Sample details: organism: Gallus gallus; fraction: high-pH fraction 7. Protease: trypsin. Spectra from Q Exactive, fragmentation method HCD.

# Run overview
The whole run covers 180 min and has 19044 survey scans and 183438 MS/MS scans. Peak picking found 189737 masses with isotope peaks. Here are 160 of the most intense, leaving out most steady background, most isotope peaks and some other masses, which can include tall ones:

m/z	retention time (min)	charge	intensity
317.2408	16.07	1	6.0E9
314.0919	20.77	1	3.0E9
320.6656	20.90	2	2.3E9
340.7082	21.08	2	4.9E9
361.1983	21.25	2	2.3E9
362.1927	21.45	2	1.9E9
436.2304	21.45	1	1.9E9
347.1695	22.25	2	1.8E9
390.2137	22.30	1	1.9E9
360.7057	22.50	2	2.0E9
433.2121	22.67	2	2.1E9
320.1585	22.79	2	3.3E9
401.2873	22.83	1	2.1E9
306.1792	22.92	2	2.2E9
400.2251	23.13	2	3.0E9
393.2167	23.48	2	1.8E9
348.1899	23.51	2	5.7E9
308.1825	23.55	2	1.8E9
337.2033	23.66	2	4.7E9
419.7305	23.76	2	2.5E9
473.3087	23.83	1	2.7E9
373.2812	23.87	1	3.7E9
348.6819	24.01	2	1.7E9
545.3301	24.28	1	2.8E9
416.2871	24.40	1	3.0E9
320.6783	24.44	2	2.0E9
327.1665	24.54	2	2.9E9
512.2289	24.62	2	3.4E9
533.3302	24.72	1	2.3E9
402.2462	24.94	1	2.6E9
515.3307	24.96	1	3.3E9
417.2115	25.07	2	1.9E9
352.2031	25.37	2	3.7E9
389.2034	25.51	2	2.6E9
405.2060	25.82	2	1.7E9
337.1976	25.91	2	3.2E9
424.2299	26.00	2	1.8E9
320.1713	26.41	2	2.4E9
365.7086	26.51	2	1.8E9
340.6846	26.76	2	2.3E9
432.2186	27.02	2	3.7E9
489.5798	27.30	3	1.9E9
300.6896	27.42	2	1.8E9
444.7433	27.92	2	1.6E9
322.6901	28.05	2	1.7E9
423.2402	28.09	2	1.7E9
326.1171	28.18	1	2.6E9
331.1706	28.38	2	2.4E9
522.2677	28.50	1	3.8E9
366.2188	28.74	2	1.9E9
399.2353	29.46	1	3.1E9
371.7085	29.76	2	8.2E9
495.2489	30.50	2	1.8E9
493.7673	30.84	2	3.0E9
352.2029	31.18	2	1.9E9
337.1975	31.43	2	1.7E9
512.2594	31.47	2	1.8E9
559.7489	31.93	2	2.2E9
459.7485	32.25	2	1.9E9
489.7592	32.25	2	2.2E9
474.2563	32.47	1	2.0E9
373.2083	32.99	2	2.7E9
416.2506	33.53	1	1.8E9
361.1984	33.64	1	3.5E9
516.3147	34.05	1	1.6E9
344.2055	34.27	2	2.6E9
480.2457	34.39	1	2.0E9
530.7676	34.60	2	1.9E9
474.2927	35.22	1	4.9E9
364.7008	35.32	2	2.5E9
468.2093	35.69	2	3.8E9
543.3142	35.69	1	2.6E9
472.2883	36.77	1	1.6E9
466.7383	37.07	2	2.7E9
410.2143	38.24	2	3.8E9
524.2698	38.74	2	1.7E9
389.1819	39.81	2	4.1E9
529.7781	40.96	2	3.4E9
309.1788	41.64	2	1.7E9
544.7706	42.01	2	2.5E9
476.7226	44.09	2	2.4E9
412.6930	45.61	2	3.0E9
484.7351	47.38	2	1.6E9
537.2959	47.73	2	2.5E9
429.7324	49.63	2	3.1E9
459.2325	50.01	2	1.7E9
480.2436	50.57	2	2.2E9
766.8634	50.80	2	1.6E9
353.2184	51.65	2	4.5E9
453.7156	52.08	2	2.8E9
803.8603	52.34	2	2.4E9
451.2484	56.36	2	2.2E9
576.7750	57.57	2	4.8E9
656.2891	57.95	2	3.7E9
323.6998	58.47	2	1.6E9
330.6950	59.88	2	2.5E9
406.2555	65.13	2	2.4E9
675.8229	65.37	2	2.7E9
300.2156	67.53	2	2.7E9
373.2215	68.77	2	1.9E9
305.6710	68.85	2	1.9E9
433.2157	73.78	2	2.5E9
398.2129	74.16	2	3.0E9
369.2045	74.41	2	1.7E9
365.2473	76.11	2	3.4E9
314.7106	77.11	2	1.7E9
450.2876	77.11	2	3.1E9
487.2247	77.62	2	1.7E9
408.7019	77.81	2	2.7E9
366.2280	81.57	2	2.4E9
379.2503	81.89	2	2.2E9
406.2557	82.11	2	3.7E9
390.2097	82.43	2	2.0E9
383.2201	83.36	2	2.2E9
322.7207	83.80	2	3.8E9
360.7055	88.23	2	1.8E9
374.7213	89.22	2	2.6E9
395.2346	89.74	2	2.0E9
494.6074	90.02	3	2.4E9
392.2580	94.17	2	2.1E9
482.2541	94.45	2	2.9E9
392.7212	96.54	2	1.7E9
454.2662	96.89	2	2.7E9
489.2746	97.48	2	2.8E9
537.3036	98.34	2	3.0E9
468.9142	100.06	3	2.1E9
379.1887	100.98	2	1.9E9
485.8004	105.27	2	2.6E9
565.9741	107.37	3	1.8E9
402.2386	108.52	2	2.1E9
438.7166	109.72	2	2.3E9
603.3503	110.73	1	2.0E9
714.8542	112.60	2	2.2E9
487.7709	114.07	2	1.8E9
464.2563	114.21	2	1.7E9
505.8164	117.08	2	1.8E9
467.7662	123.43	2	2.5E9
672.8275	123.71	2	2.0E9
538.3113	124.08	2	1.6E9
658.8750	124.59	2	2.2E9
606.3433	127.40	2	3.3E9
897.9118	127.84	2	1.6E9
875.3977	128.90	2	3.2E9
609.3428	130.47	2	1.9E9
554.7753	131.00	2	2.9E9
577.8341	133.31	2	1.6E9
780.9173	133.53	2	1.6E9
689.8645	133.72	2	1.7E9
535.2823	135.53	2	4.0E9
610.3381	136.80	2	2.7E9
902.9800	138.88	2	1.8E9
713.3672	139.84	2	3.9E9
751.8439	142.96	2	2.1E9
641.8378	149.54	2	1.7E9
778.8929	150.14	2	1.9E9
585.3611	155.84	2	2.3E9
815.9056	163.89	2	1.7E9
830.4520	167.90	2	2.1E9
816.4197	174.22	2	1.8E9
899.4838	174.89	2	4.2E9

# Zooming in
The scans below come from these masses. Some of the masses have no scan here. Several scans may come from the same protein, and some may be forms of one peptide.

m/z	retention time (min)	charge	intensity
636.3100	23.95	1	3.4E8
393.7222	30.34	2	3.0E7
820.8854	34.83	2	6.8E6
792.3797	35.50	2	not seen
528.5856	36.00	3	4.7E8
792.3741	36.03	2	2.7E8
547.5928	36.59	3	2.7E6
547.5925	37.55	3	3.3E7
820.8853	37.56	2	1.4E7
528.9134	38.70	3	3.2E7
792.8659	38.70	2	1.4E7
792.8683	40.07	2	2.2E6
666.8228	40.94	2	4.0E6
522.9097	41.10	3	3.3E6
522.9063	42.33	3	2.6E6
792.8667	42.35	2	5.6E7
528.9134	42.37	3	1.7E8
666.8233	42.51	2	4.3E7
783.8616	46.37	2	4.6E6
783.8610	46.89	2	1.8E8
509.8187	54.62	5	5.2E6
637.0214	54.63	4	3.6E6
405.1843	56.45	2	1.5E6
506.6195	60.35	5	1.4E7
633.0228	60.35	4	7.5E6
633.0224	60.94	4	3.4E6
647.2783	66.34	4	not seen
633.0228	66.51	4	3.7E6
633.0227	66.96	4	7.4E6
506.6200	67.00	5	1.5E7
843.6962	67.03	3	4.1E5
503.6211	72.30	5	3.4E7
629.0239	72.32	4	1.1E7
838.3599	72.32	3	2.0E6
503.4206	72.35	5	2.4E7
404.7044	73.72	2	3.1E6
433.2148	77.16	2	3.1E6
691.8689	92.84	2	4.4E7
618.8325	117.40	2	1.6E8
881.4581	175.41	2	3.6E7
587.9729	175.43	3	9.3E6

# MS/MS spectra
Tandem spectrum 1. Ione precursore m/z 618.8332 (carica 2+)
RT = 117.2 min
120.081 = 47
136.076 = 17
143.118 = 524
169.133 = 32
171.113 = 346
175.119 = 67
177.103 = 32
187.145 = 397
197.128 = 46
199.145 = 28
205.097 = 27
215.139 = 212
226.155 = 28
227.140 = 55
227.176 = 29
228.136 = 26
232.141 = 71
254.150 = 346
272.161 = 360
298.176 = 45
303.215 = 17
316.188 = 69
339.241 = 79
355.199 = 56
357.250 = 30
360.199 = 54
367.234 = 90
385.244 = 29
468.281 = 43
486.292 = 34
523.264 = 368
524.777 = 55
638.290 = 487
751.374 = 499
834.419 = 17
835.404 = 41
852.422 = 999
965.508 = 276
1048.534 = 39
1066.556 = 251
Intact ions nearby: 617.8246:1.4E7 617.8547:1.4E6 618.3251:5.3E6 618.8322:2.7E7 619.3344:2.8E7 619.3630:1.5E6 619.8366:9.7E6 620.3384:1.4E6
Peak labels: y7 852.42, a2 143.12, y6 751.37, y5 638.29, int. IT-CO 187.15, y4 523.26, b3 272.16, b2 171.11, b3-H2O 254.15, y8 965.51, y9 1066.56, int. IT 215.14, b4-H2O 367.23, y2 232.14, int. TLT 316.19, y1 175.12, y9-H2O(2+) 524.78, y3 360.20, int. IT-H2O 197.13, int. TLT-H2O 298.18, b5-H2O 468.28, y7-NH3 835.40, b5 486.29, a4 357.25, b4 385.24, y7-H2O 834.42, imm Y 136.08
Peptide: GITLTLDYQGR (0.99)
From: RRM domain-containing protein (RCJMB04_21b18, Q5F3D2)

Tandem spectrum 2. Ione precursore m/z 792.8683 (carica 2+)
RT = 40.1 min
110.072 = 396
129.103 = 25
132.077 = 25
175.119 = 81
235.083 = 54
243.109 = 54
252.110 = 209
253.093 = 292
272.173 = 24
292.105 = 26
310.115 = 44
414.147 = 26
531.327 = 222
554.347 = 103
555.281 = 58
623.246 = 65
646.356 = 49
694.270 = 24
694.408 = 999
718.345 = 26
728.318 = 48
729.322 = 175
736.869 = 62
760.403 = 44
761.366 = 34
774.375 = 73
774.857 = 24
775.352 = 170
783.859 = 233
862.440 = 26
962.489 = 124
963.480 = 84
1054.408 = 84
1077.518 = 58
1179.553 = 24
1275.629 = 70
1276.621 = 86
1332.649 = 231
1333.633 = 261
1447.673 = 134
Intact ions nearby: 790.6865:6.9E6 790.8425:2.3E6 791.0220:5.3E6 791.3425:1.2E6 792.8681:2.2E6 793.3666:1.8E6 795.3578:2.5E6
Peak labels: imm H 110.07, b2 253.09, p-H2O(2+) 783.86, y13 1332.65, y5 531.33, y14 1447.67, y9 962.49, b10 1054.41, y1 175.12, y12 1275.63, b6 623.25, y10 1077.52, b2-H2O 235.08, y6 646.36, y7 760.40, b3 310.12, b3-H2O 292.11
Peptide: HN[+0.9840]GPTDTTNDGTVVR (0.95)
From: RRM domain-containing protein (RCJMB04_21b18, Q5F3D2)

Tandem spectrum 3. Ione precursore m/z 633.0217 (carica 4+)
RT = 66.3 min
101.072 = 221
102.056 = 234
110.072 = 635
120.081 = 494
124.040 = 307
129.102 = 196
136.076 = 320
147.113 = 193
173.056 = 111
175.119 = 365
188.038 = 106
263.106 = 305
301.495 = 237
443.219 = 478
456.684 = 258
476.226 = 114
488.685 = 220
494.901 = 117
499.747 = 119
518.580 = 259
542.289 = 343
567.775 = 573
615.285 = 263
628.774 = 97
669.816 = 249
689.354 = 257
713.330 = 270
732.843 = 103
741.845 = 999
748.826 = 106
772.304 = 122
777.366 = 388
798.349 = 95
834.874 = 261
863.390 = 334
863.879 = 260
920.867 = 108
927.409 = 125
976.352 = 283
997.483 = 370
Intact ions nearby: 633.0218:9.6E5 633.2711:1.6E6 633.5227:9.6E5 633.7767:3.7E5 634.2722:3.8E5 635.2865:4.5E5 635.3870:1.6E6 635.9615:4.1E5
Peak labels: y14(2+) 741.85, imm H 110.07, y10(2+) 567.78, imm F 120.08, y3 443.22, y15(2+) 777.37, y9 997.48, y1 175.12, y4 542.29, y17(2+) 863.39, imm Y 136.08, b11 976.35, y13(2+) 713.33, y16(2+) 834.87, y15(3+) 518.58, y5 689.35, y12(2+) 669.82, b11(2+) 488.69, y19(2+) 927.41, y14(3+) 494.90, int. GD 173.06, b21(2+) 920.87, y14-H2O(2+) 732.84, p-NH3(4+) 628.77
Peptide: GM[+15.9949]GGHGYGAGDAGSGFHGGGHFVHMR (0.99)
From: RRM domain-containing protein (RCJMB04_21b18, Q5F3D2)

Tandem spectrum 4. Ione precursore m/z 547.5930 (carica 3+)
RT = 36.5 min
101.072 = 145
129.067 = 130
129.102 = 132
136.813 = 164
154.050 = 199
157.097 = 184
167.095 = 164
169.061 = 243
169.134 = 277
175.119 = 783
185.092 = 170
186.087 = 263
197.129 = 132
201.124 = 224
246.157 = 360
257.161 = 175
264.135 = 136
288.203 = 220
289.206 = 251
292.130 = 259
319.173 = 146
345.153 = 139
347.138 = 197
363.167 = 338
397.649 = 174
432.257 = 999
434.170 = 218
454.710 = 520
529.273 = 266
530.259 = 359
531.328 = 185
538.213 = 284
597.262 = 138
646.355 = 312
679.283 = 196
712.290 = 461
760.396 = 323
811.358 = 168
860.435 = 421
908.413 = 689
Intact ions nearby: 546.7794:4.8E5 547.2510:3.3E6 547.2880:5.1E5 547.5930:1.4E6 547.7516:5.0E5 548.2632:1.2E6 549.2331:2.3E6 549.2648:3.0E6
Peak labels: y1 175.12, y10-H2O(2+) 530.26, y7 760.40, y6 646.36, b6 679.28, y5 531.33, y2-NH3 257.16, a1 167.10
Peptide: [+57.0215]-HNGPTDTTNDGTVVR (0.20) or H[+57.0215]NGPTDTTNDGTVVR (0.15)
From: RRM domain-containing protein (RCJMB04_21b18, Q5F3D2), if the peptide is right

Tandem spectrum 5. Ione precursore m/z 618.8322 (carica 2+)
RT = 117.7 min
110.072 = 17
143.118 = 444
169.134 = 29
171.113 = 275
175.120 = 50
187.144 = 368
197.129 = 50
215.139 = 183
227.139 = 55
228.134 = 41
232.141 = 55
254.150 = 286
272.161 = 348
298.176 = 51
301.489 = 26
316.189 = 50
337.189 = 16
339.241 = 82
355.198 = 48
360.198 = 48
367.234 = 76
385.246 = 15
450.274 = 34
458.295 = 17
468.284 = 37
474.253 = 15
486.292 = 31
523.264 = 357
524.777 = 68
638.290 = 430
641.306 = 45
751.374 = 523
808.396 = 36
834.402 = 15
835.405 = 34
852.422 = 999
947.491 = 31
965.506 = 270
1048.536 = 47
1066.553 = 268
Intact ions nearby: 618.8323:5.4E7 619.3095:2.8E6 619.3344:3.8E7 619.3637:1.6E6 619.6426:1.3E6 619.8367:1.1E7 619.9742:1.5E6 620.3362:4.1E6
Same precursor as scan 1. Shared peaks include that scan's y2, y3, y4, y5, y6, y7, y8 and y9.
Peak labels: y7 852.42, y6 751.37, a2 143.12, y5 638.29, int. IT-CO 187.14, y4 523.26, b3 272.16, b3-H2O 254.15, b2 171.11, y8 965.51, y9 1066.55, int. IT 215.14, b4-H2O 367.23, y9-H2O(2+) 524.78, y2 232.14, int. TLT-H2O 298.18, int. IT-H2O 197.13, int. TLT 316.19, y1 175.12, y3 360.20, y9-H2O 1048.54, b5-H2O 468.28, b5 486.29, y8-H2O 947.49, a5 458.30, y8-H2O(2+) 474.25, b4 385.25
Peptide: GITLTLDYQGR (0.99)
From: RRM domain-containing protein (RCJMB04_21b18, Q5F3D2)

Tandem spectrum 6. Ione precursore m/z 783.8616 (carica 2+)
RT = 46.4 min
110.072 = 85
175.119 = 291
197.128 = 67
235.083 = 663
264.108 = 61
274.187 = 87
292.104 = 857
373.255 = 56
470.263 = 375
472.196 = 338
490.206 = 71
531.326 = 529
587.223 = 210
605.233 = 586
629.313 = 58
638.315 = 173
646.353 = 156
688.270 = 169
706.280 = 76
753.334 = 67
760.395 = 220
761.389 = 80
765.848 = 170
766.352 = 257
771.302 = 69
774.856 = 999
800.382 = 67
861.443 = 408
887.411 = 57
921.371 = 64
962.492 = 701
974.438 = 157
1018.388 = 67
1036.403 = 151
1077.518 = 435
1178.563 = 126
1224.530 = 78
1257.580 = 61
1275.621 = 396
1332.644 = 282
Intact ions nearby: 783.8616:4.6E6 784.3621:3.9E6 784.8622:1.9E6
Against scan 2, the neutral mass is about 18.01 Da lighter. Recurring here: scan 2's y1, y5, y6, y7, y9, y10, y12 and y13. Moved by the same mass: that scan's b2 to 235.08, b3 to 292.10, b6 to 605.23, b10 to 1036.40.
Peak labels: p-H2O(2+) 774.86, b3 292.10, y9 962.49, b2 235.08, b6 605.23, y5 531.33, y10 1077.52, y8 861.44, y12 1275.62, b5-H2O 472.20, y1 175.12, y13 1332.64, y7 760.40, b6-H2O 587.22, y12(2+) 638.32, b7-H2O 688.27, y6 646.35, b10 1036.40, y11 1178.56, y2 274.19, imm H 110.07, b7 706.28, b5 490.21, b10-H2O 1018.39, b9 921.37, a3 264.11, y3 373.26
Peptide: HN[-17.0265]GPTDTTNDGTVVR (0.75)
From: RRM domain-containing protein (RCJMB04_21b18, Q5F3D2), if the peptide is right

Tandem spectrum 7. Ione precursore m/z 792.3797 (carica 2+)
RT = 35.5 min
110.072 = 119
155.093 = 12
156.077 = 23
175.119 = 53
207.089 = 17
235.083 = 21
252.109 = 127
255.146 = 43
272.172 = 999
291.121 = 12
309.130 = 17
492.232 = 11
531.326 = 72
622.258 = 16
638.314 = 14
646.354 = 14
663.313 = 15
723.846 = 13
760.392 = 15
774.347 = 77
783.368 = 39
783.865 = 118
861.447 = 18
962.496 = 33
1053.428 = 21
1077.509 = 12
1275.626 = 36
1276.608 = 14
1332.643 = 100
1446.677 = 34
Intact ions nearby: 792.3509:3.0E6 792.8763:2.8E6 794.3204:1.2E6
Relative to scan 2, this peptide measures about 0.98 Da lighter. Shared peaks include scan 2's y1, y5, y6, y7, y9, y10, y12 and y13. Shifted by that mass: that scan's b2 to 252.11, b3 to 309.13, b6 to 622.26, b10 to 1053.43, y14 to 1446.68.
Peak labels: b2 252.11, imm H 110.07, p-NH3(2+) 783.87, y13 1332.64, y5 531.33, y1 175.12, p-H2O(2+) 783.37, y12 1275.63, y14 1446.68, y9 962.50, b2-NH3 235.08, b10 1053.43, y8 861.45, b3 309.13, b6 622.26, y7 760.39, y6 646.35, y12(2+) 638.31, y14(2+) 723.85, y10 1077.51, b3-H2O 291.12
Peptide: HNGPTDTTNDGTVVR (0.90)
From: RRM domain-containing protein (RCJMB04_21b18, Q5F3D2)

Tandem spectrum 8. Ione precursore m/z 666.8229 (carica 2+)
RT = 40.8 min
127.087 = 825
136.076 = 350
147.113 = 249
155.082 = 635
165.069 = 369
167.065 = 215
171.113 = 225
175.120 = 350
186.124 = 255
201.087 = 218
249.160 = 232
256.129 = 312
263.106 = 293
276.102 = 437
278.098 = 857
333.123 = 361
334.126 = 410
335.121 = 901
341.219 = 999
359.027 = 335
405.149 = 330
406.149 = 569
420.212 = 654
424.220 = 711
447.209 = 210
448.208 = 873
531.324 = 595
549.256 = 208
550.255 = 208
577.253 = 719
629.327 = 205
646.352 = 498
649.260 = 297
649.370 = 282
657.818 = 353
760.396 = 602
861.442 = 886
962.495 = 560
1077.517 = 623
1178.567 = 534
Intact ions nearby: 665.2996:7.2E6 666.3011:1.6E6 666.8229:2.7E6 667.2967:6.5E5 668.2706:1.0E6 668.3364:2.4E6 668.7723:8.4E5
Compared with scan 7, the neutral mass is about 251.11 Da lighter. Recurring here: that scan's y1, y5, y6, y7, y8, y9 and y10.
Peak labels: y8 861.44, a2 127.09, b2 155.08, y10 1077.52, y7 760.40, y5 531.32, y9 962.50, y11 1178.57, y6 646.35, p-H2O(2+) 657.82, y1 175.12, b3 256.13, y6-NH3 629.33
Peptide: GPTDTTNDGTVVR (0.99)
From: RRM domain-containing protein (RCJMB04_21b18, Q5F3D2)

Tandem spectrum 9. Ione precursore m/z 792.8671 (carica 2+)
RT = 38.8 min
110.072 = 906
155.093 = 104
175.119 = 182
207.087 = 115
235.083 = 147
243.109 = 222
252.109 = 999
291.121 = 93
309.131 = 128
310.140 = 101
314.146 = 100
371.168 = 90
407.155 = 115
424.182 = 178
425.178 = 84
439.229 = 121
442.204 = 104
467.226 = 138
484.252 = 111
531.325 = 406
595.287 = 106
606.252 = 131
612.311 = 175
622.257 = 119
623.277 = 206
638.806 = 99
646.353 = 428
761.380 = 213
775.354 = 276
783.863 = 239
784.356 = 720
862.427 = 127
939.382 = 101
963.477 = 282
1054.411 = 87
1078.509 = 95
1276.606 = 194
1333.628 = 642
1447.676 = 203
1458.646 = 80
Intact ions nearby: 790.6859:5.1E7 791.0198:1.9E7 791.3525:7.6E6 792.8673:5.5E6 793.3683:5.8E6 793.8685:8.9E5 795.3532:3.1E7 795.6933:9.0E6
The same precursor as scan 2. A modification may sit on another residue here, which would move the fragments between the two sites. The peaks in common include that scan's b10, y1, y5, y6 and y14.
Peak labels: b2 252.11, imm H 110.07, p-NH3(2+) 784.36, y13 1333.63, y6 646.35, y5 531.33, y9 963.48, p-H2O(2+) 783.86, y7 761.38, y14 1447.68, y12 1276.61, y1 175.12, b2-NH3 235.08, b3 309.13, y8 862.43, b6 622.26, b9 939.38, y12(2+) 638.81, y10 1078.51, b3-H2O 291.12, b10 1054.41
Peptide: HNGPTDTTN[+0.9840]DGTVVR (0.99)
From: RRM domain-containing protein (RCJMB04_21b18, Q5F3D2)

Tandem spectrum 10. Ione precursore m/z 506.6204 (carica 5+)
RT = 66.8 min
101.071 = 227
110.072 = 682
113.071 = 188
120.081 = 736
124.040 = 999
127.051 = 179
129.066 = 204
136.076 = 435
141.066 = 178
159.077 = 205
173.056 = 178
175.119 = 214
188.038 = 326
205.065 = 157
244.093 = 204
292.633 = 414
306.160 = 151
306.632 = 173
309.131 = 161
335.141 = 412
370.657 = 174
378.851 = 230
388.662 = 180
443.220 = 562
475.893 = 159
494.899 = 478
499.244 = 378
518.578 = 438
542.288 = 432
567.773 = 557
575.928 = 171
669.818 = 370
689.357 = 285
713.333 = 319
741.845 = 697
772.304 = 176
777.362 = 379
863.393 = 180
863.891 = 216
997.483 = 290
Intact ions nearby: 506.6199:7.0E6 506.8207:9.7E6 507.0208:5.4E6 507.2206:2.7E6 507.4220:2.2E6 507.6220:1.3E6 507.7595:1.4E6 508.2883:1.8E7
Same neutral mass as scan 3, at another charge and at about the same time. Recurring here: that scan's y10(2+), y12(2+), y13(2+), y14(2+), y14(3+), y15(2+), y15(3+) and y17(2+).
Peak labels: imm F 120.08, y14(2+) 741.85, imm H 110.07, y3 443.22, y10(2+) 567.77, y14(3+) 494.90, y15(3+) 518.58, imm Y 136.08, y4 542.29, y15(2+) 777.36, y9(2+) 499.24, y12(2+) 669.82, y13(2+) 713.33, y9 997.48, y5 689.36, y10(3+) 378.85, int. GA-CO 101.07, y17(2+) 13C 863.89, y1 175.12, int. GA 129.07, int. AGD 244.09, y17(2+) 863.39, b2-CH4SO 141.07, int. GD 173.06, y17(3+) 575.93, int. GGHG 309.13, y13(3+) 475.89, b2 205.07, y2 306.16
Peptide: GM[+15.9949]GGHGYGAGDAGSGFHGGGHFVHMR (0.99)
From: RRM domain-containing protein (RCJMB04_21b18, Q5F3D2)

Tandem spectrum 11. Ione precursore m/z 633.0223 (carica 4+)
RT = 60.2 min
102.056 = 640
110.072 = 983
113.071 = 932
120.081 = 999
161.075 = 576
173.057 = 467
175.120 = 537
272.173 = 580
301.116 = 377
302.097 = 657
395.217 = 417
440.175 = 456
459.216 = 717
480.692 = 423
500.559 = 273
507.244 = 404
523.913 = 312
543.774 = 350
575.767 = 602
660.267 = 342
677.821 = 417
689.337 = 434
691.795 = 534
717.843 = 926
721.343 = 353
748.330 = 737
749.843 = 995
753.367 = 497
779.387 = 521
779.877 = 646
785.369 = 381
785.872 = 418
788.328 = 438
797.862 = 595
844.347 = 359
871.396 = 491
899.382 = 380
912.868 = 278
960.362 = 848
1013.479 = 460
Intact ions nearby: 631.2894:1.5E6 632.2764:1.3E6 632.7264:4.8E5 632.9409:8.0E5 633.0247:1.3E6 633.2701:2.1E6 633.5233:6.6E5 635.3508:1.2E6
Peak labels: imm F 120.08, y14(2+) 749.84, imm H 110.07, b11 960.36, y3 459.22, y10(2+) 575.77, a2 161.08, y1 175.12, y15-CH4SO(2+) 753.37, y17(2+) 871.40, int. GD 173.06, y9 1013.48, b5 440.18, b9 788.33, y13-CH4SO(2+) 689.34, b11(2+) 480.69, y15(2+) 13C 785.87, y3-CH4SO 395.22, y12(2+) 677.82, y9(2+) 507.24, y15(2+) 785.37, int. GAGD 301.12, b20(2+) 844.35, y13(2+) 721.34, y10-CH4SO(2+) 543.77, b7 660.27, y15(3+) 523.91, b21(2+) 912.87
Peptide: GMGGHGYGAGDAGSGFHGGGHFVHM[+15.9949]R (0.99)
From: RRM domain-containing protein (RCJMB04_21b18, Q5F3D2)

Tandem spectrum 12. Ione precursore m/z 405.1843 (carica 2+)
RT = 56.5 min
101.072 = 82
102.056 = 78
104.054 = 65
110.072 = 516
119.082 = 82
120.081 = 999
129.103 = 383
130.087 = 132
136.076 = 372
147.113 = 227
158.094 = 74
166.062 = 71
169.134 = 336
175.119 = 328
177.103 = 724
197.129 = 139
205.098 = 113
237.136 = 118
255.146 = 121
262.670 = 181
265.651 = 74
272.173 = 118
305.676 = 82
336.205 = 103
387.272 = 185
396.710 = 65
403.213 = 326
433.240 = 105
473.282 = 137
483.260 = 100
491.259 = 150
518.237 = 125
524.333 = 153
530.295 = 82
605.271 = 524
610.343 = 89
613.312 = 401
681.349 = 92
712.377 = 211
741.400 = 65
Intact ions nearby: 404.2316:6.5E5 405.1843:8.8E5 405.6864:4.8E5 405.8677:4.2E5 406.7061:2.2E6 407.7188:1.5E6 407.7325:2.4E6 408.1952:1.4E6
Peak labels: imm F 120.08, a2 177.10, y5 605.27, y1 175.12, y3 403.21, y4 518.24, y2-NH3 255.15, y2 272.17, b2 205.10, y1-NH3 158.09, imm M 104.05
Peptide: GFSDMPR (0.98)
From: RRM domain-containing protein (RCJMB04_21b18, Q5F3D2)

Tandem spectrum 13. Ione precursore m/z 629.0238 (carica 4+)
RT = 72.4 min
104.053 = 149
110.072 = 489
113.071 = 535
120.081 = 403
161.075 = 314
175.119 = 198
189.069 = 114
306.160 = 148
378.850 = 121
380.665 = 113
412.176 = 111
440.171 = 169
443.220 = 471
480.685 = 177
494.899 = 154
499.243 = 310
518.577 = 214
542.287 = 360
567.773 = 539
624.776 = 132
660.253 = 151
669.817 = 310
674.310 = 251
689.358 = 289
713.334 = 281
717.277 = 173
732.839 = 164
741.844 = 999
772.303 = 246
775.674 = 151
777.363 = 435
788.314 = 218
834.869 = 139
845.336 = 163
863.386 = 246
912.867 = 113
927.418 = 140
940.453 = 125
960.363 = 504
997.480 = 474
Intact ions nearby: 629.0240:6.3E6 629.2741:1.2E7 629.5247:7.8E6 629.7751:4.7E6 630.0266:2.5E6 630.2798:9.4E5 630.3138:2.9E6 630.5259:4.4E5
Compared with scan 3, this peptide measures about 15.99 Da lighter. Shared peaks include that scan's y13(2+), y14(2+), y14(3+), y15(2+), y15(3+), y16(2+), y17(2+) and y19(2+). Shifted by that mass, divided by the ion's charge: that scan's b11 to 960.36, b11(2+) to 480.69, b21(2+) to 912.87.
Peak labels: y14(2+) 741.84, y10(2+) 567.77, b11 960.36, imm H 110.07, y9 997.48, y3 443.22, y15(2+) 777.36, imm F 120.08, y4 542.29, a2 161.08, y12(2+) 669.82, y9(2+) 499.24, y5 689.36, y13(2+) 713.33, y17(2+) 863.39, b9 788.31, y15(3+) 518.58, y1 175.12, b11(2+) 480.69, b8 717.28, b5 440.17, y14-H2O(2+) 732.84, b10 845.34, y14(3+) 494.90, b7 660.25, y24(3+) 775.67, imm M 104.05, y2 306.16, y19(2+) 927.42, y16(2+) 834.87, y8 940.45, y10(3+) 378.85, b2 189.07, b21(2+) 912.87, a5 412.18
Peptide: GMGGHGYGAGDAGSGFHGGGHFVHMR (0.99)
From: RRM domain-containing protein (RCJMB04_21b18, Q5F3D2)

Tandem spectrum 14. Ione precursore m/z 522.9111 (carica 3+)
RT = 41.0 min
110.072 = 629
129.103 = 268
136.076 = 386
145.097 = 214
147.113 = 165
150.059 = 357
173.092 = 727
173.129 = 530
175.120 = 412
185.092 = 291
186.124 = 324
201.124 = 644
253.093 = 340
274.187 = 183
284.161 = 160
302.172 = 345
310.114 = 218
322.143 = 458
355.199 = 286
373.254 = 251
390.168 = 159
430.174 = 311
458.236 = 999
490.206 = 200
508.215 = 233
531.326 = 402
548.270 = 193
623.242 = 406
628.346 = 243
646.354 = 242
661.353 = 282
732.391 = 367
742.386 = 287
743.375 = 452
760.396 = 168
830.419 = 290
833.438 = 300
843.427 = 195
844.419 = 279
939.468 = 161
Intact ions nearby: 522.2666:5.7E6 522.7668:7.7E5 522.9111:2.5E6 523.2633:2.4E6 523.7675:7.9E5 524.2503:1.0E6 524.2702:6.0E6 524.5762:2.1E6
Compared with scan 7, the neutral mass is about 17.03 Da lighter. The peaks in common include scan 7's y1, y5, y6 and y7.
Peak labels: imm H 110.07, y7-NH3 743.38, y1 175.12, y5 531.33, y7-H2O 742.39, y8-NH3 844.42, y3 373.25, y6-H2O 628.35, y6 646.35, b5 490.21, y8-H2O 843.43, y2 274.19, y7 760.40
Peptide: HN[-17.0265]GPTDTTNDGTVVR (0.55) or HNGPTDTTN[-17.0265]DGTVVR (0.10)
From: RRM domain-containing protein (RCJMB04_21b18, Q5F3D2), if the peptide is right

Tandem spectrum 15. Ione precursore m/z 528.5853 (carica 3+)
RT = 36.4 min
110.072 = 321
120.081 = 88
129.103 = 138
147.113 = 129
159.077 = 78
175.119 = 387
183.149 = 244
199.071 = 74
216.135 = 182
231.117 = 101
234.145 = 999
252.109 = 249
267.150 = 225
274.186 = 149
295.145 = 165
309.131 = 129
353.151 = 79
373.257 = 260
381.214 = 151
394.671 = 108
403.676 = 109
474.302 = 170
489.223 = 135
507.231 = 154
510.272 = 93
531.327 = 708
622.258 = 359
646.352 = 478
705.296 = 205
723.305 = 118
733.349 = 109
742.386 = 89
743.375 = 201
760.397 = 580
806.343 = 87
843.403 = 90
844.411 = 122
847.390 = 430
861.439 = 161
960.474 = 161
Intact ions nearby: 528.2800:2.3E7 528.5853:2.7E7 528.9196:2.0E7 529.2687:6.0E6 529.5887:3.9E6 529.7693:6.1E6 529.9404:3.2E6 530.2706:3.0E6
The same neutral mass as scan 7, at another charge. Shared peaks include scan 7's b2, b3, b6, y1, y5, y6, y7 and y8.
Peak labels: y5 531.33, y7 760.40, y6 646.35, y1 175.12, b6 622.26, imm H 110.07, y3 373.26, b2 252.11, b7-H2O 705.30, y7-NH3 743.38, y4 474.30, y8 861.44, b5 507.23, y2 274.19, b5-H2O 489.22, b3 309.13, y8-NH3 844.41, b7 723.31, b8-H2O(2+) 403.68, y7-H2O 742.39, b8-H2O 806.34, b7-H2O(2+) 353.15, int. GT 159.08
Peptide: HNGPTDTTNDGTVVR (0.99)
From: RRM domain-containing protein (RCJMB04_21b18, Q5F3D2)

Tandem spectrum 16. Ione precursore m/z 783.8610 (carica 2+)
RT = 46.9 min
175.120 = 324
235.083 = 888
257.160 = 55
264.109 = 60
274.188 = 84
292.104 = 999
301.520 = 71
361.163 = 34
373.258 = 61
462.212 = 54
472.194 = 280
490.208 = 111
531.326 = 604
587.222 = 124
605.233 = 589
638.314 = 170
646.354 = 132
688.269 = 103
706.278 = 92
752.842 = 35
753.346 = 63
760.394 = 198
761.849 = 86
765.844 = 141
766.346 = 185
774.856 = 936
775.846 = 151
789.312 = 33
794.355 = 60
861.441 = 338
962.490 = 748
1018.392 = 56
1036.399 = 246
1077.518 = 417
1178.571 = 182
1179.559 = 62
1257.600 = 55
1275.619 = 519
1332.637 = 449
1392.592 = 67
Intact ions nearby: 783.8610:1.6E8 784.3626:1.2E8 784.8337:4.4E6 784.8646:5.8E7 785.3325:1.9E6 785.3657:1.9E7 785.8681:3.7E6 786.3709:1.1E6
Compared with scan 15, this peptide measures about 17.03 Da lighter. Recurring here: that scan's y1, y2, y3, y5, y6, y7 and y8. Moved by the same mass: scan 15's b2 to 235.08, b3 to 292.10, b5 to 490.21, b6 to 605.23, b7 to 706.28.
Peak labels: b3 292.10, p-H2O(2+) 774.86, b2 235.08, y9 962.49, y5 531.33, b6 605.23, y12 1275.62, y13 1332.64, y10 1077.52, y8 861.44, y1 175.12, b5-H2O 472.19, b10 1036.40, y7 760.39, y11 1178.57, y12(2+) 638.31, y6 646.35, b6-H2O 587.22, b5 490.21, b7-H2O 688.27, b7 706.28, y2 274.19, b14 1392.59, y3 373.26, a3 264.11, b10-H2O 1018.39, y12-H2O 1257.60, y2-NH3 257.16, a5 462.21, b8-H2O 789.31
Peptide: HN[-17.0265]GPTDTTNDGTVVR (0.75)
From: RRM domain-containing protein (RCJMB04_21b18, Q5F3D2), if the peptide is right

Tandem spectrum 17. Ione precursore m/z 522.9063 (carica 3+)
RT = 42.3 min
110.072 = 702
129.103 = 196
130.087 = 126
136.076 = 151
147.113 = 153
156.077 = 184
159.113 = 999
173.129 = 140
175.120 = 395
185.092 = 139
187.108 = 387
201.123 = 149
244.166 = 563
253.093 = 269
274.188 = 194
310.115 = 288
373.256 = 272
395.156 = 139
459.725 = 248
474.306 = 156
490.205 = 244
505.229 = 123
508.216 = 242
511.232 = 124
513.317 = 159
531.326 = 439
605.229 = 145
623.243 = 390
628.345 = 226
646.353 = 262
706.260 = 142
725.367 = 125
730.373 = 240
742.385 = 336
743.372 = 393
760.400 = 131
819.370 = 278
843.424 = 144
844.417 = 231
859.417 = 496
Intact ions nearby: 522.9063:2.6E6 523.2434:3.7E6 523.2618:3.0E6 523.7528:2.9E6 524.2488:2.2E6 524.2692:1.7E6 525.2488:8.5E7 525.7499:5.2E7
Peak labels: imm H 110.07, y5 531.33, y1 175.12, y7-NH3 743.37, y7-H2O 742.39, y3 373.26, y6 646.35, b5 490.21, y8-NH3 844.42, y6-H2O 628.35, y2 274.19, y5-H2O 513.32, y4 474.31, int. TV 201.12, b6 605.23, y8-H2O 843.42, int. TV-CO 173.13, b8-H2O(2+) 395.16, y7 760.40
Peptide: HN[-17.0265]GPTDTTNDGTVVR (0.35)
From: RRM domain-containing protein (RCJMB04_21b18, Q5F3D2), if the peptide is right

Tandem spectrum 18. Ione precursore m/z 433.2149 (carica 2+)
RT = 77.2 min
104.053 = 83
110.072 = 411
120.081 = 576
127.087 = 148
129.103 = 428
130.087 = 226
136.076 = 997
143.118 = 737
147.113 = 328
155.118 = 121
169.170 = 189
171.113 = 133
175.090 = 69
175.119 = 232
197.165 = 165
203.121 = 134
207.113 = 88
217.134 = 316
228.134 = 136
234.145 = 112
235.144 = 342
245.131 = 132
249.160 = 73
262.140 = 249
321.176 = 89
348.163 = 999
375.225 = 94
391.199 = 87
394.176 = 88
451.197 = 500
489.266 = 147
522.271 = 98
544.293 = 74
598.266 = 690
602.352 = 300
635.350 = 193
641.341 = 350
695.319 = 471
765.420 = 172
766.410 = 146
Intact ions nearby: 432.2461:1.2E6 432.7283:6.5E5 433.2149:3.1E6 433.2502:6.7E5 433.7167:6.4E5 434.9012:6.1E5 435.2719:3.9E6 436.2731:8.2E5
Peak labels: y6(2+) 348.16, a2 143.12, y5 598.27, imm F 120.08, y4 451.20, y6 695.32, y1-H2O 129.10, y1 147.11, int. PF-CO 217.13, y1-NH3 130.09, b2 171.11, int. PF 245.13, y2 234.15, y3 394.18
Peptide: GLPFGC[+57.0215]SK (0.99)
From: RRM domain-containing protein (RCJMB04_21b18, Q5F3D2) (or a close relative)

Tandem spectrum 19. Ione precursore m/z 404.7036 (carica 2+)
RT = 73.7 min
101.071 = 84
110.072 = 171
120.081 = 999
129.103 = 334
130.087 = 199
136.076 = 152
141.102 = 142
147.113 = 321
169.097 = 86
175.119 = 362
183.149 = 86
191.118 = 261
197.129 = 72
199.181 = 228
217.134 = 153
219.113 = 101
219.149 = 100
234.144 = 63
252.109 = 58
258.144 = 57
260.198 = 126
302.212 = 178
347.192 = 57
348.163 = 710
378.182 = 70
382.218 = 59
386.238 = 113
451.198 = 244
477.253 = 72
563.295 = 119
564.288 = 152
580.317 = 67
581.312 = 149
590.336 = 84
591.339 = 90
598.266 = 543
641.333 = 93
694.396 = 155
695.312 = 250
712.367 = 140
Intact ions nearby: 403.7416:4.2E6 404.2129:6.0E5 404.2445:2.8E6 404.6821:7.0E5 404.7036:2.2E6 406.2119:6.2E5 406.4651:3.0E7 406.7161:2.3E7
Compared with scan 18, the neutral mass is about 57.02 Da lighter. Recurring here: scan 18's y1, y2, y4, y5, y6 and y6(2+).
Peak labels: imm F 120.08, y6(2+) 348.16, y5 598.27, y1-H2O 129.10, y1 147.11, y6 695.31, y4 451.20, y1-NH3 130.09, a2 183.15, y2 234.14
Peptide: LPFGC[+57.0215]SK (0.99)
From: RRM domain-containing protein (RCJMB04_21b18, Q5F3D2) (or a close relative)

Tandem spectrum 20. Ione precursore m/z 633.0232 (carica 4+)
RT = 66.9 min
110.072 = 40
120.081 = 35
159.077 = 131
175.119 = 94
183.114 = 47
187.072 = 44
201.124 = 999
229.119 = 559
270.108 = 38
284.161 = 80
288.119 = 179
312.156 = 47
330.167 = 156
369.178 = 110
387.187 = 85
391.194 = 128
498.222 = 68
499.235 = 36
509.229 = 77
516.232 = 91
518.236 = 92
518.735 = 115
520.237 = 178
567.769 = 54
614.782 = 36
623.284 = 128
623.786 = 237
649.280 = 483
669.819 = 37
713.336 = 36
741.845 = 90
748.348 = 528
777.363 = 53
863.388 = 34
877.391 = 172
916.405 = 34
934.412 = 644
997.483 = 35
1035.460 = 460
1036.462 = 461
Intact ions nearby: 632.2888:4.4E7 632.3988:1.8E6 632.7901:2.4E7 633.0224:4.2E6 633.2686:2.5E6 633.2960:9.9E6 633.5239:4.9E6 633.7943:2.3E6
Same neutral mass as scan 10, in a different charge state and at about the same time. Shared peaks include that scan's y1, y9, y10(2+), y12(2+), y13(2+), y14(2+), y15(2+) and y17(2+).
Peak labels: y1 175.12, y14(2+) 741.85, y10(2+) 567.77, y15(2+) 777.36, imm H 110.07, y12(2+) 669.82, y13(2+) 713.34, y9 997.48, imm F 120.08, y17(2+) 863.39
Peptide: GM[+15.9949]GGHGYGAGDAGSGFHGGGHFVHMR (0.90)
From: RRM domain-containing protein (RCJMB04_21b18, Q5F3D2)

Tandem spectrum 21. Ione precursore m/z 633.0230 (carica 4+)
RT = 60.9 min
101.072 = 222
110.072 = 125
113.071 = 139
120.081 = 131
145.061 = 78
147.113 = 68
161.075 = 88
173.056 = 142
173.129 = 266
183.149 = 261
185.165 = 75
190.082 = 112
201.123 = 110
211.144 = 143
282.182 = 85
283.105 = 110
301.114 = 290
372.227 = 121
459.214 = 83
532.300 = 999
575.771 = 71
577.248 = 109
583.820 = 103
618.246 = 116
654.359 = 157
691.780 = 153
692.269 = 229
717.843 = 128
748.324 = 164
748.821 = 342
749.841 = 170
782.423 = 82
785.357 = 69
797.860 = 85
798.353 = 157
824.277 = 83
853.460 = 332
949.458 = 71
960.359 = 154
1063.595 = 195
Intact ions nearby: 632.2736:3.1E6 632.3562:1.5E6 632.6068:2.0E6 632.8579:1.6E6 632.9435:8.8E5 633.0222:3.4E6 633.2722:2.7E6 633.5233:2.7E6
Same precursor as scan 11. Recurring here: scan 11's b11, y3, y10(2+), y14(2+) and y15(2+).
Peak labels: y14(2+) 749.84, b11 960.36, imm F 120.08, y14-CH4SO(2+) 717.84, imm H 110.07, a2 161.08, y3 459.21, y10(2+) 575.77, y15(2+) 785.36
Peptide: GMGGHGYGAGDAGSGFHGGGHFVHM[+15.9949]R (0.60)
From: RRM domain-containing protein (RCJMB04_21b18, Q5F3D2), if the peptide is right

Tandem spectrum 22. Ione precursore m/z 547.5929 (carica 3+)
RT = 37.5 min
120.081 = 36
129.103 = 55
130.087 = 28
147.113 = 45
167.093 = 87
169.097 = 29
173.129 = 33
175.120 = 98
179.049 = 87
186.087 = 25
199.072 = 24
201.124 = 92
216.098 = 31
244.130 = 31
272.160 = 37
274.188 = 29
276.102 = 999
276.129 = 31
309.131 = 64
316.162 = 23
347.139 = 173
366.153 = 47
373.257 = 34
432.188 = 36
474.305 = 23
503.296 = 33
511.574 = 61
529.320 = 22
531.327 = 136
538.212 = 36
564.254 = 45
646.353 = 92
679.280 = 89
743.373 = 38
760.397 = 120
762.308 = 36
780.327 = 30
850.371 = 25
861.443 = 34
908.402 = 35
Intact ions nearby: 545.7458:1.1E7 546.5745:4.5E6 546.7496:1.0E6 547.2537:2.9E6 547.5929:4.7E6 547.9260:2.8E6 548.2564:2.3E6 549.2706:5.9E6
Peak labels: y5 531.33, y7 760.40, y1 175.12, y6 646.35, b6 679.28, a1 167.09, b2 309.13, b3 366.15, b5 564.25, y7-NH3 743.37, b8-H2O(2+) 432.19, y3 373.26, y8 861.44, b7 780.33, y2 274.19, y4 474.31
Peptide: H[+57.0215]NGPTDTTNDGTVVR (0.40) or [+57.0215]-HNGPTDTTNDGTVVR (0.30)
From: RRM domain-containing protein (RCJMB04_21b18, Q5F3D2), if the peptide is right

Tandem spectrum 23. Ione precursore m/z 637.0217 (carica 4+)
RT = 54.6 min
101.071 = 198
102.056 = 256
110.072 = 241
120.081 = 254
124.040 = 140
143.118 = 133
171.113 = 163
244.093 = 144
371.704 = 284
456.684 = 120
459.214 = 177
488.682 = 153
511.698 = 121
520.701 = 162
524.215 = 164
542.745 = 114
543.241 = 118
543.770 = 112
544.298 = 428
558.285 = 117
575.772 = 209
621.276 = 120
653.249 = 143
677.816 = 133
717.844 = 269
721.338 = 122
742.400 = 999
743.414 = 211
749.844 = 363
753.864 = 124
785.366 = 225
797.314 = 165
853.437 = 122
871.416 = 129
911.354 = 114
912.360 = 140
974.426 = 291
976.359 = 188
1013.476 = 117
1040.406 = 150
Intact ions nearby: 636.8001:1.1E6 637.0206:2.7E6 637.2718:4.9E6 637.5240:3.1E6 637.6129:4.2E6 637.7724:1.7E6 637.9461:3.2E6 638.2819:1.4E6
Relative to scan 10, the neutral mass is about 15.99 Da heavier. Moved by the same mass, divided by the ion's charge: scan 10's y3 to 459.21, y4 to 558.29, y9 to 1013.48, y10(2+) to 575.77, y12(2+) to 677.82.
Peak labels: y14(2+) 749.84, y14-CH4SO(2+) 717.84, imm F 120.08, imm H 110.07, y15(2+) 785.37, y10(2+) 575.77, b11 976.36, y3 459.21, b11(2+) 488.68, int. AGD 244.09, b11-CH4SO 912.36, y12(2+) 677.82, y13(2+) 721.34, y4 558.29, y9 1013.48, y10-CH4SO(2+) 543.77
Peptide: GM[+15.9949]GGHGYGAGDAGSGFHGGGHFVHM[+15.9949]R (0.90)
From: RRM domain-containing protein (RCJMB04_21b18, Q5F3D2)

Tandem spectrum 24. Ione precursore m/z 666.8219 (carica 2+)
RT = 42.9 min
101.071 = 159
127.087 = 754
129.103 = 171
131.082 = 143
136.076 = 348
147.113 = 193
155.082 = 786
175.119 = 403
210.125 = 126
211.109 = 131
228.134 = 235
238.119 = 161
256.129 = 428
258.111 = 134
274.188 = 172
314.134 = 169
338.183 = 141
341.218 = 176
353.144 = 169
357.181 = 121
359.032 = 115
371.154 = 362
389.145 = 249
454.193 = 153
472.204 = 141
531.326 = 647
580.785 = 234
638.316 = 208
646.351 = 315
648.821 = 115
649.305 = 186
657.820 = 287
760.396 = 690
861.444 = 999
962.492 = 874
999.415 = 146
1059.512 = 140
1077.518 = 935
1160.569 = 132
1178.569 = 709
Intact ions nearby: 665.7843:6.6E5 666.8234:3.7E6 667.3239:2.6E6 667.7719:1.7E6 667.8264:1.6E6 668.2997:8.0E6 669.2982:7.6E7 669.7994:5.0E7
The same precursor as scan 8, but 2 min later. Recurring here: scan 8's y1, y5, y6, y7, y8, y9, y10 and y11.
Peak labels: y8 861.44, y10 1077.52, y9 962.49, b2 155.08, a2 127.09, y11 1178.57, y7 760.40, y5 531.33, b3 256.13, y1 175.12, b4 371.15, y6 646.35, p-H2O(2+) 657.82, a3 228.13, y11-H2O(2+) 580.79, y12(2+) 638.32, y2 274.19, int. PTD 314.13, b4-H2O 353.14, b3-H2O 238.12, b5-H2O 454.19, b5 472.20, y10-H2O 1059.51
Peptide: GPTDTTNDGTVVR (0.99)
From: RRM domain-containing protein (RCJMB04_21b18, Q5F3D2)

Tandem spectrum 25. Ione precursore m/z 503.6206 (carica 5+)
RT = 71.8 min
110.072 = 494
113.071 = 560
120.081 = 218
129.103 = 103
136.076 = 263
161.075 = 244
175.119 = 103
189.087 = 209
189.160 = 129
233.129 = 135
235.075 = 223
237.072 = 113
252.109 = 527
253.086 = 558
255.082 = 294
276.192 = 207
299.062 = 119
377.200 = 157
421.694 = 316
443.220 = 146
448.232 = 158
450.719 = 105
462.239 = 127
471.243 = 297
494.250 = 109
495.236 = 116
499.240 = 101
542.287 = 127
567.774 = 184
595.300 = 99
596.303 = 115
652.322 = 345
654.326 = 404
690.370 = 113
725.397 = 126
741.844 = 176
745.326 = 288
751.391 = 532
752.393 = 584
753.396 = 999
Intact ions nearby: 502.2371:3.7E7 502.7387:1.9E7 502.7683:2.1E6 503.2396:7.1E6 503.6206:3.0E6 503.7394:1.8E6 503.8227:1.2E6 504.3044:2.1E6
Peak labels: int. GGH 252.11, imm H 110.07, imm Y 136.08, a2 161.08, imm F 120.08, y10(2+) 567.77, y14(2+) 741.84, y3 443.22, y4 542.29, y1 175.12, y9(2+) 499.24
Peptide: GMGGHGYGAGDAGSGFHGGGHFVHMR at M+1 (0.60)
From: RRM domain-containing protein (RCJMB04_21b18, Q5F3D2), if the peptide is right

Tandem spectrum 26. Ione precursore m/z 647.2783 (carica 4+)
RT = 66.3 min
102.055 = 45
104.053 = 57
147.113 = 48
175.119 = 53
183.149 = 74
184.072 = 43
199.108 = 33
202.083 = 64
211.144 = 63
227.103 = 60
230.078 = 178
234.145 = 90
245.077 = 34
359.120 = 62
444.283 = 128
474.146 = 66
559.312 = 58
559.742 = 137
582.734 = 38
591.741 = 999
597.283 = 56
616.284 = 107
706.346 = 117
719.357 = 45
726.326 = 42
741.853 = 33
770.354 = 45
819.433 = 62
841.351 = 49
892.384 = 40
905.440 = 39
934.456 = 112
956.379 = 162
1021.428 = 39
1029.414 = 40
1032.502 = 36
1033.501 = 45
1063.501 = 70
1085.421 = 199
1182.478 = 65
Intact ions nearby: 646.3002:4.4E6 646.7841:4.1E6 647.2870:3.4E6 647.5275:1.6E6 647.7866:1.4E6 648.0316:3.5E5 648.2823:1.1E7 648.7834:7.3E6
Peak labels: imm M 104.05, y1 175.12, y14(2+) 770.35, y13(2+) 741.85
Peptide: GM[+15.9949]GGHGYGAGDAGSGFHGGGH[+57.0215]FVHMR (0.10) or GM[+15.9949]GGHGYGAGDAGSGFHGGGHFVH[+57.0215]MR (0.10) or GM[+15.9949]GGHGYGAGDAGSGFH[+57.0215]GGGHFVHMR (0.10)
From: RRM domain-containing protein (RCJMB04_21b18, Q5F3D2), if the peptide is right

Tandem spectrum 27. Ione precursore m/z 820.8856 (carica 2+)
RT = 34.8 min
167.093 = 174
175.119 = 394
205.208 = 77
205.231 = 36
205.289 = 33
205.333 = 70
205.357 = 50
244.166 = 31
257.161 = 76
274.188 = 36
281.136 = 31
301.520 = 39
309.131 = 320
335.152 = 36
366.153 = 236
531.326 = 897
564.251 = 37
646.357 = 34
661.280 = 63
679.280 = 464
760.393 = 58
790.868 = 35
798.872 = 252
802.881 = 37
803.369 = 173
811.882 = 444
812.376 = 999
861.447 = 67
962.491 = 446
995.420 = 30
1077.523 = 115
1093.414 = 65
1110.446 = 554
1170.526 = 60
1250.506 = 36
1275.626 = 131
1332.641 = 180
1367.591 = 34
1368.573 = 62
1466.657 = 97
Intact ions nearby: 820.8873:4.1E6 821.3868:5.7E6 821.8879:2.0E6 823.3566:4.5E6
Peak labels: p-NH3(2+) 812.38, y5 531.33, b10 1110.45, b6 679.28, y9 962.49, p-H2O(2+) 811.88, y1 175.12, b2 309.13, b3 366.15, y13 1332.64, a1 167.09, y12 1275.63, y10 1077.52, b14 1466.66, y2-NH3 257.16, y8 861.45, b10-NH3 1093.41, y7 760.39, b5 564.25, b12-H2O 1250.51, y2 274.19, y6 646.36, b13 1367.59, a2 281.14, b9 995.42
Peptide: H[+57.0215]NGPTDTTNDGTVVR (0.45) or [+57.0215]-HNGPTDTTNDGTVVR (0.25)
From: RRM domain-containing protein (RCJMB04_21b18, Q5F3D2), if the peptide is right

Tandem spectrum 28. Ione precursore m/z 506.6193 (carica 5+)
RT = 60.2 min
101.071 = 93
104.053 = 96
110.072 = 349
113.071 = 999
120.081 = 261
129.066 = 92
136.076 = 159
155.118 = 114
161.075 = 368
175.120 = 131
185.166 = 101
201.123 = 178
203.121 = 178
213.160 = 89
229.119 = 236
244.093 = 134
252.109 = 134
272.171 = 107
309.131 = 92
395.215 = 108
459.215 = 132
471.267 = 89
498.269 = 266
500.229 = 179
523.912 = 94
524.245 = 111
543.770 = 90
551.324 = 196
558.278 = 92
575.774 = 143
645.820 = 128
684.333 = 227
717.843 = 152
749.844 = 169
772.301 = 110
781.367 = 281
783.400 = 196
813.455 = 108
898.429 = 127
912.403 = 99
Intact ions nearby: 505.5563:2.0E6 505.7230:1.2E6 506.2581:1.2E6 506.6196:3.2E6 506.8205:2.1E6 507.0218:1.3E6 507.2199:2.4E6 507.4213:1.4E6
The same neutral mass as scan 11, in a different charge state and at about the same time. Shared peaks include that scan's y1, y3, y10(2+), y14(2+) and y15(3+).
Peak labels: a2 161.08, imm H 110.07, imm F 120.08, y14(3+) 500.23, y14(2+) 749.84, imm Y 136.08, y14-CH4SO(2+) 717.84, y10(2+) 575.77, int. GGH 252.11, int. AGD 244.09, y3 459.22, y1 175.12, y15(3+) 13C 524.25, y3-CH4SO 395.22, imm M 104.05, y15(3+) 523.91, y4 558.28, int. GGHG 309.13, y10-CH4SO(2+) 543.77
Peptide: GMGGHGYGAGDAGSGFHGGGHFVHM[+15.9949]R (0.60)
From: RRM domain-containing protein (RCJMB04_21b18, Q5F3D2), if the peptide is right

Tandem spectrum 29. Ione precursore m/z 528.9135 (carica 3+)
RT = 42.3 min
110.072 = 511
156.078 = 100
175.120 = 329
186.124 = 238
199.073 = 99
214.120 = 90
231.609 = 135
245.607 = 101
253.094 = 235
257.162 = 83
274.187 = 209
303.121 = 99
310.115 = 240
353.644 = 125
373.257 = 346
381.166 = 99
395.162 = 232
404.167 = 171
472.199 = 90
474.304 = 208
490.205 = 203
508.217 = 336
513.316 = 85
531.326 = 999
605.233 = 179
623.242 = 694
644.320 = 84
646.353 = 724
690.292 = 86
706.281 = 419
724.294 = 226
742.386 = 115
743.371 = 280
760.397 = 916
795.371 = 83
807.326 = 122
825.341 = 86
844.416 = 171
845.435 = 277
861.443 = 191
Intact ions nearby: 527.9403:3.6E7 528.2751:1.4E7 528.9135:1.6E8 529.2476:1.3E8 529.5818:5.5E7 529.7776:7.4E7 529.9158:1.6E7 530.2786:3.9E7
Same neutral mass as scan 9, in a different charge state, but 4 min later. A modification may sit on another residue here, which would move the fragments between the two sites. The peaks in common include scan 9's y1, y5 and y6.
Peak labels: y5 531.33, y7 760.40, y6 646.35, b6 623.24, imm H 110.07, b7-H2O 706.28, y3 373.26, b5 508.22, y1 175.12, y7-NH3 743.37, b3 310.12, b2 253.09, b7 724.29, y2 274.19, y4 474.30, b5-H2O 490.21, y8 861.44, b6-H2O 605.23, y8-NH3 844.42, b8-H2O(2+) 404.17, b7-H2O(2+) 353.64, b8-H2O 807.33, y7-H2O 742.39, b5-H2O(2+) 245.61, b6-H2O(2+) 303.12, b8 825.34, y5-H2O 513.32, y2-NH3 257.16
Peptide: HN[+0.9840]GPTDTTNDGTVVR (0.95)
From: RRM domain-containing protein (RCJMB04_21b18, Q5F3D2)

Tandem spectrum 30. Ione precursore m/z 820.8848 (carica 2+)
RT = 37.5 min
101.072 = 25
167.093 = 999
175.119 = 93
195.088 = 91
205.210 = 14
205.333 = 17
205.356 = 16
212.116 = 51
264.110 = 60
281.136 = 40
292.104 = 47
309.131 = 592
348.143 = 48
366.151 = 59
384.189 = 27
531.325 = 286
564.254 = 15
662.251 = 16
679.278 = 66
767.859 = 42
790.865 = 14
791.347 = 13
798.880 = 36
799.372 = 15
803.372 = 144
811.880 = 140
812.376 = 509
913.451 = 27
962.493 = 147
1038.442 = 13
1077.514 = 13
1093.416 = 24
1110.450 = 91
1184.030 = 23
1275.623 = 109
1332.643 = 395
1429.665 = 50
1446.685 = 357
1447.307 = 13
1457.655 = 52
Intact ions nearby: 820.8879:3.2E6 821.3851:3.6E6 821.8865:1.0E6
Relative to scan 7, this peptide measures about 57.01 Da heavier. Shared peaks include that scan's y1, y5, y9, y10, y12, y13 and y14. Moved by the same mass: scan 7's b6 to 679.28, b10 to 1110.45.
Peak labels: a1 167.09, b2 309.13, p-NH3(2+) 812.38, y13 1332.64, y14 1446.69, y5 531.33, y9 962.49, p-H2O(2+) 811.88, y12 1275.62, y1 175.12, b10 1110.45, b6 679.28, b3 366.15, y14-NH3 1429.67, b3-H2O 348.14, b2-NH3 292.10, a2 281.14, b10-NH3 1093.42, b6-NH3 662.25, b5 564.25, y10 1077.51
Peptide: H[+57.0215]NGPTDTTNDGTVVR (0.85)
From: RRM domain-containing protein (RCJMB04_21b18, Q5F3D2)

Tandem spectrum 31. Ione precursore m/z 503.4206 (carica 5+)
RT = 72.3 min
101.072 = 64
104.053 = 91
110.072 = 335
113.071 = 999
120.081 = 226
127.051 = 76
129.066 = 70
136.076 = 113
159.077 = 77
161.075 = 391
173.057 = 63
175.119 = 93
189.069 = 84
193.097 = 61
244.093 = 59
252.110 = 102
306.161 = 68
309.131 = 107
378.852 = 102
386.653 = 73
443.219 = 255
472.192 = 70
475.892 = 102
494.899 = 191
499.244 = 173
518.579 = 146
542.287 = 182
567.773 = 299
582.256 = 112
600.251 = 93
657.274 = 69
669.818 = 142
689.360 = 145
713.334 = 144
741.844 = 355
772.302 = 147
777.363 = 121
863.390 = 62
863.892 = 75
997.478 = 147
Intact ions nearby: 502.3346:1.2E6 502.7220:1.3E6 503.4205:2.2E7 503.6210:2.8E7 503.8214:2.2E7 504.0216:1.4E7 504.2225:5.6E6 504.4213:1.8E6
Same neutral mass as scan 13, at another charge and at about the same time. Shared peaks include scan 13's y10(3+), y12(2+), y13(2+), y14(2+), y14(3+), y15(2+), y15(3+) and y17(2+).
Peak labels: a2 161.08, y14(2+) 741.84, imm H 110.07, y10(2+) 567.77, y3 443.22, imm F 120.08, y14(3+) 494.90, y4 542.29, y9(2+) 499.24, y9 997.48, y15(3+) 518.58, y5 689.36, y13(2+) 713.33, y12(2+) 669.82, y15(2+) 777.36, imm Y 136.08, int. GGHG 309.13, int. GGH 252.11, y10(3+) 378.85, y13(3+) 475.89, y1 175.12, imm M 104.05, b2 189.07, y17(2+) 13C 863.89, int. GA 129.07, y2 306.16, int. GA-CO 101.07, int. GD 173.06, y17(2+) 863.39, int. AGD 244.09
Peptide: GMGGHGYGAGDAGSGFHGGGHFVHMR (0.99)
From: RRM domain-containing protein (RCJMB04_21b18, Q5F3D2)

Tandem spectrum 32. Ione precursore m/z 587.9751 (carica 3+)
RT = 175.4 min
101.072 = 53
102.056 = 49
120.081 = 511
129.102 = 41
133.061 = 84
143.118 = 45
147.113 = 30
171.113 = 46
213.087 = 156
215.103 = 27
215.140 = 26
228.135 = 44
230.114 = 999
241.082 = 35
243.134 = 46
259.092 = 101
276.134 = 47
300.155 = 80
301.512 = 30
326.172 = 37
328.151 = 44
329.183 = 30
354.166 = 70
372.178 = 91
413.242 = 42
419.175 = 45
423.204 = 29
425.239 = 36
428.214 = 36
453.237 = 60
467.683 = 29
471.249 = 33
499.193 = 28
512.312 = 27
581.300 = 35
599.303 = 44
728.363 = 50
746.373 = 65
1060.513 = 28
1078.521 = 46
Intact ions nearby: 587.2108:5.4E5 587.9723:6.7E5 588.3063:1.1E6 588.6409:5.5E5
Peak labels: y2 230.11, imm F 120.08, y2-NH3 213.09, b2 259.09, b3 372.18, y1 133.06, int. GLE 300.16, b3-H2O 354.17, b6 746.37, b4-H2O 453.24, imm Q 101.07, b6-H2O 728.36, a1 102.06, int. QF 276.13, b9 1078.52, int. GL 171.11, int. EI 243.13, int. GL-CO 143.12, b5 599.30, int. VQ 228.14, int. GLEI 413.24, int. QGLE 428.21, y4-NH3 425.24, b2-H2O 241.08, b5-H2O 581.30, b4 471.25, y3 329.18, int. QFF 423.20, b9-H2O 1060.51, int. EI-CO 215.14
Peptide: EEIVQFFQGLEIVPN (0.99)
From: RRM domain-containing protein (RCJMB04_21b18, Q5F3D2)

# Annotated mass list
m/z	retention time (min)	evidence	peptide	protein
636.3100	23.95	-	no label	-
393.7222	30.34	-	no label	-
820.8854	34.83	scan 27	H[+57.0215]NGPTDTTNDGTVVR (only a guess)	RRM domain-containing protein (Q5F3D2), if the peptide is right
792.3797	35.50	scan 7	HNGPTDTTNDGTVVR	RRM domain-containing protein (Q5F3D2)
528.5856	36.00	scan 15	HNGPTDTTNDGTVVR	RRM domain-containing protein (Q5F3D2)
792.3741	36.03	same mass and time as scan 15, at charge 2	HNGPTDTTNDGTVVR	RRM domain-containing protein (Q5F3D2)
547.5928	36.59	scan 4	[+57.0215]-HNGPTDTTNDGTVVR (only a guess)	RRM domain-containing protein (Q5F3D2), if the peptide is right
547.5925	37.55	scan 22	H[+57.0215]NGPTDTTNDGTVVR (only a guess)	RRM domain-containing protein (Q5F3D2), if the peptide is right
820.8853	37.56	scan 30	H[+57.0215]NGPTDTTNDGTVVR	RRM domain-containing protein (Q5F3D2)
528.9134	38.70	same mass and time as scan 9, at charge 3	HNGPTDTTN[+0.9840]DGTVVR	RRM domain-containing protein (Q5F3D2)
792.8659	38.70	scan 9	HNGPTDTTN[+0.9840]DGTVVR	RRM domain-containing protein (Q5F3D2)
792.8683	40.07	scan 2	HN[+0.9840]GPTDTTNDGTVVR	RRM domain-containing protein (Q5F3D2)
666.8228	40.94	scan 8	GPTDTTNDGTVVR	RRM domain-containing protein (Q5F3D2)
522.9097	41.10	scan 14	HN[-17.0265]GPTDTTNDGTVVR (uncertain)	RRM domain-containing protein (Q5F3D2), if the peptide is right
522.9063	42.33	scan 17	HN[-17.0265]GPTDTTNDGTVVR (only a guess)	RRM domain-containing protein (Q5F3D2), if the peptide is right
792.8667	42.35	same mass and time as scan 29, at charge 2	HN[+0.9840]GPTDTTNDGTVVR	RRM domain-containing protein (Q5F3D2)
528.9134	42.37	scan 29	HN[+0.9840]GPTDTTNDGTVVR	RRM domain-containing protein (Q5F3D2)
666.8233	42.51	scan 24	GPTDTTNDGTVVR	RRM domain-containing protein (Q5F3D2)
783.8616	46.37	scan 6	HN[-17.0265]GPTDTTNDGTVVR (uncertain)	RRM domain-containing protein (Q5F3D2), if the peptide is right
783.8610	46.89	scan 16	HN[-17.0265]GPTDTTNDGTVVR (uncertain)	RRM domain-containing protein (Q5F3D2), if the peptide is right
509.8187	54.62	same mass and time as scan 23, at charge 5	GM[+15.9949]GGHGYGAGDAGSGFHGGGHFVHM[+15.9949]R	RRM domain-containing protein (Q5F3D2)
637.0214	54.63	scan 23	GM[+15.9949]GGHGYGAGDAGSGFHGGGHFVHM[+15.9949]R	RRM domain-containing protein (Q5F3D2)
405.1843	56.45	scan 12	GFSDMPR	RRM domain-containing protein (Q5F3D2)
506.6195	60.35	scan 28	GMGGHGYGAGDAGSGFHGGGHFVHM[+15.9949]R (uncertain)	RRM domain-containing protein (Q5F3D2), if the peptide is right
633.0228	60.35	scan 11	GMGGHGYGAGDAGSGFHGGGHFVHM[+15.9949]R	RRM domain-containing protein (Q5F3D2)
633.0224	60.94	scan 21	GMGGHGYGAGDAGSGFHGGGHFVHM[+15.9949]R (uncertain)	RRM domain-containing protein (Q5F3D2), if the peptide is right
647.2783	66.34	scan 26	GM[+15.9949]GGHGYGAGDAGSGFHGGGH[+57.0215]FVHMR (only a guess)	RRM domain-containing protein (Q5F3D2), if the peptide is right
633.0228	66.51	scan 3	GM[+15.9949]GGHGYGAGDAGSGFHGGGHFVHMR	RRM domain-containing protein (Q5F3D2)
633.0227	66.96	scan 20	GM[+15.9949]GGHGYGAGDAGSGFHGGGHFVHMR	RRM domain-containing protein (Q5F3D2)
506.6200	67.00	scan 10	GM[+15.9949]GGHGYGAGDAGSGFHGGGHFVHMR	RRM domain-containing protein (Q5F3D2)
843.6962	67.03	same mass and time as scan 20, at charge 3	GM[+15.9949]GGHGYGAGDAGSGFHGGGHFVHMR	RRM domain-containing protein (Q5F3D2)
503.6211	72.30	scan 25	GMGGHGYGAGDAGSGFHGGGHFVHMR at M+1 (uncertain)	RRM domain-containing protein (Q5F3D2), if the peptide is right
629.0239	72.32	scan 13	GMGGHGYGAGDAGSGFHGGGHFVHMR	RRM domain-containing protein (Q5F3D2)
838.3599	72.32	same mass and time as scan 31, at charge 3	GMGGHGYGAGDAGSGFHGGGHFVHMR	RRM domain-containing protein (Q5F3D2)
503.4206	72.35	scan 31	GMGGHGYGAGDAGSGFHGGGHFVHMR	RRM domain-containing protein (Q5F3D2)
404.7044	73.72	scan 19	LPFGC[+57.0215]SK	RRM domain-containing protein (Q5F3D2) (or a close relative)
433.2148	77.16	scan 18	GLPFGC[+57.0215]SK	RRM domain-containing protein (Q5F3D2) (or a close relative)
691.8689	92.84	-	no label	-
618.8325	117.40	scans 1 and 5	GITLTLDYQGR	RRM domain-containing protein (Q5F3D2)
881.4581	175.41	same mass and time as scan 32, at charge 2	EEIVQFFQGLEIVPN	RRM domain-containing protein (Q5F3D2)
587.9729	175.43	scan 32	EEIVQFFQGLEIVPN	RRM domain-containing protein (Q5F3D2)

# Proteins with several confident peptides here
- Scans 1, 2, 3, 5, 7, 8, 9, 10, 11, 12, 13, 15, 18, 19, 20, 23, 24, 29, 30, 31 and 32: 8 peptides of RRM domain-containing protein (RCJMB04_21b18, Q5F3D2). These scans cover residues 7-21, 24-57, 100-106 and 178-203 of its 342 residues. 2 of the peptides could also come from a close relative. Scans 4, 6, 14, 16, 17, 21, 22, 25, 26, 27 and 28 may belong here too.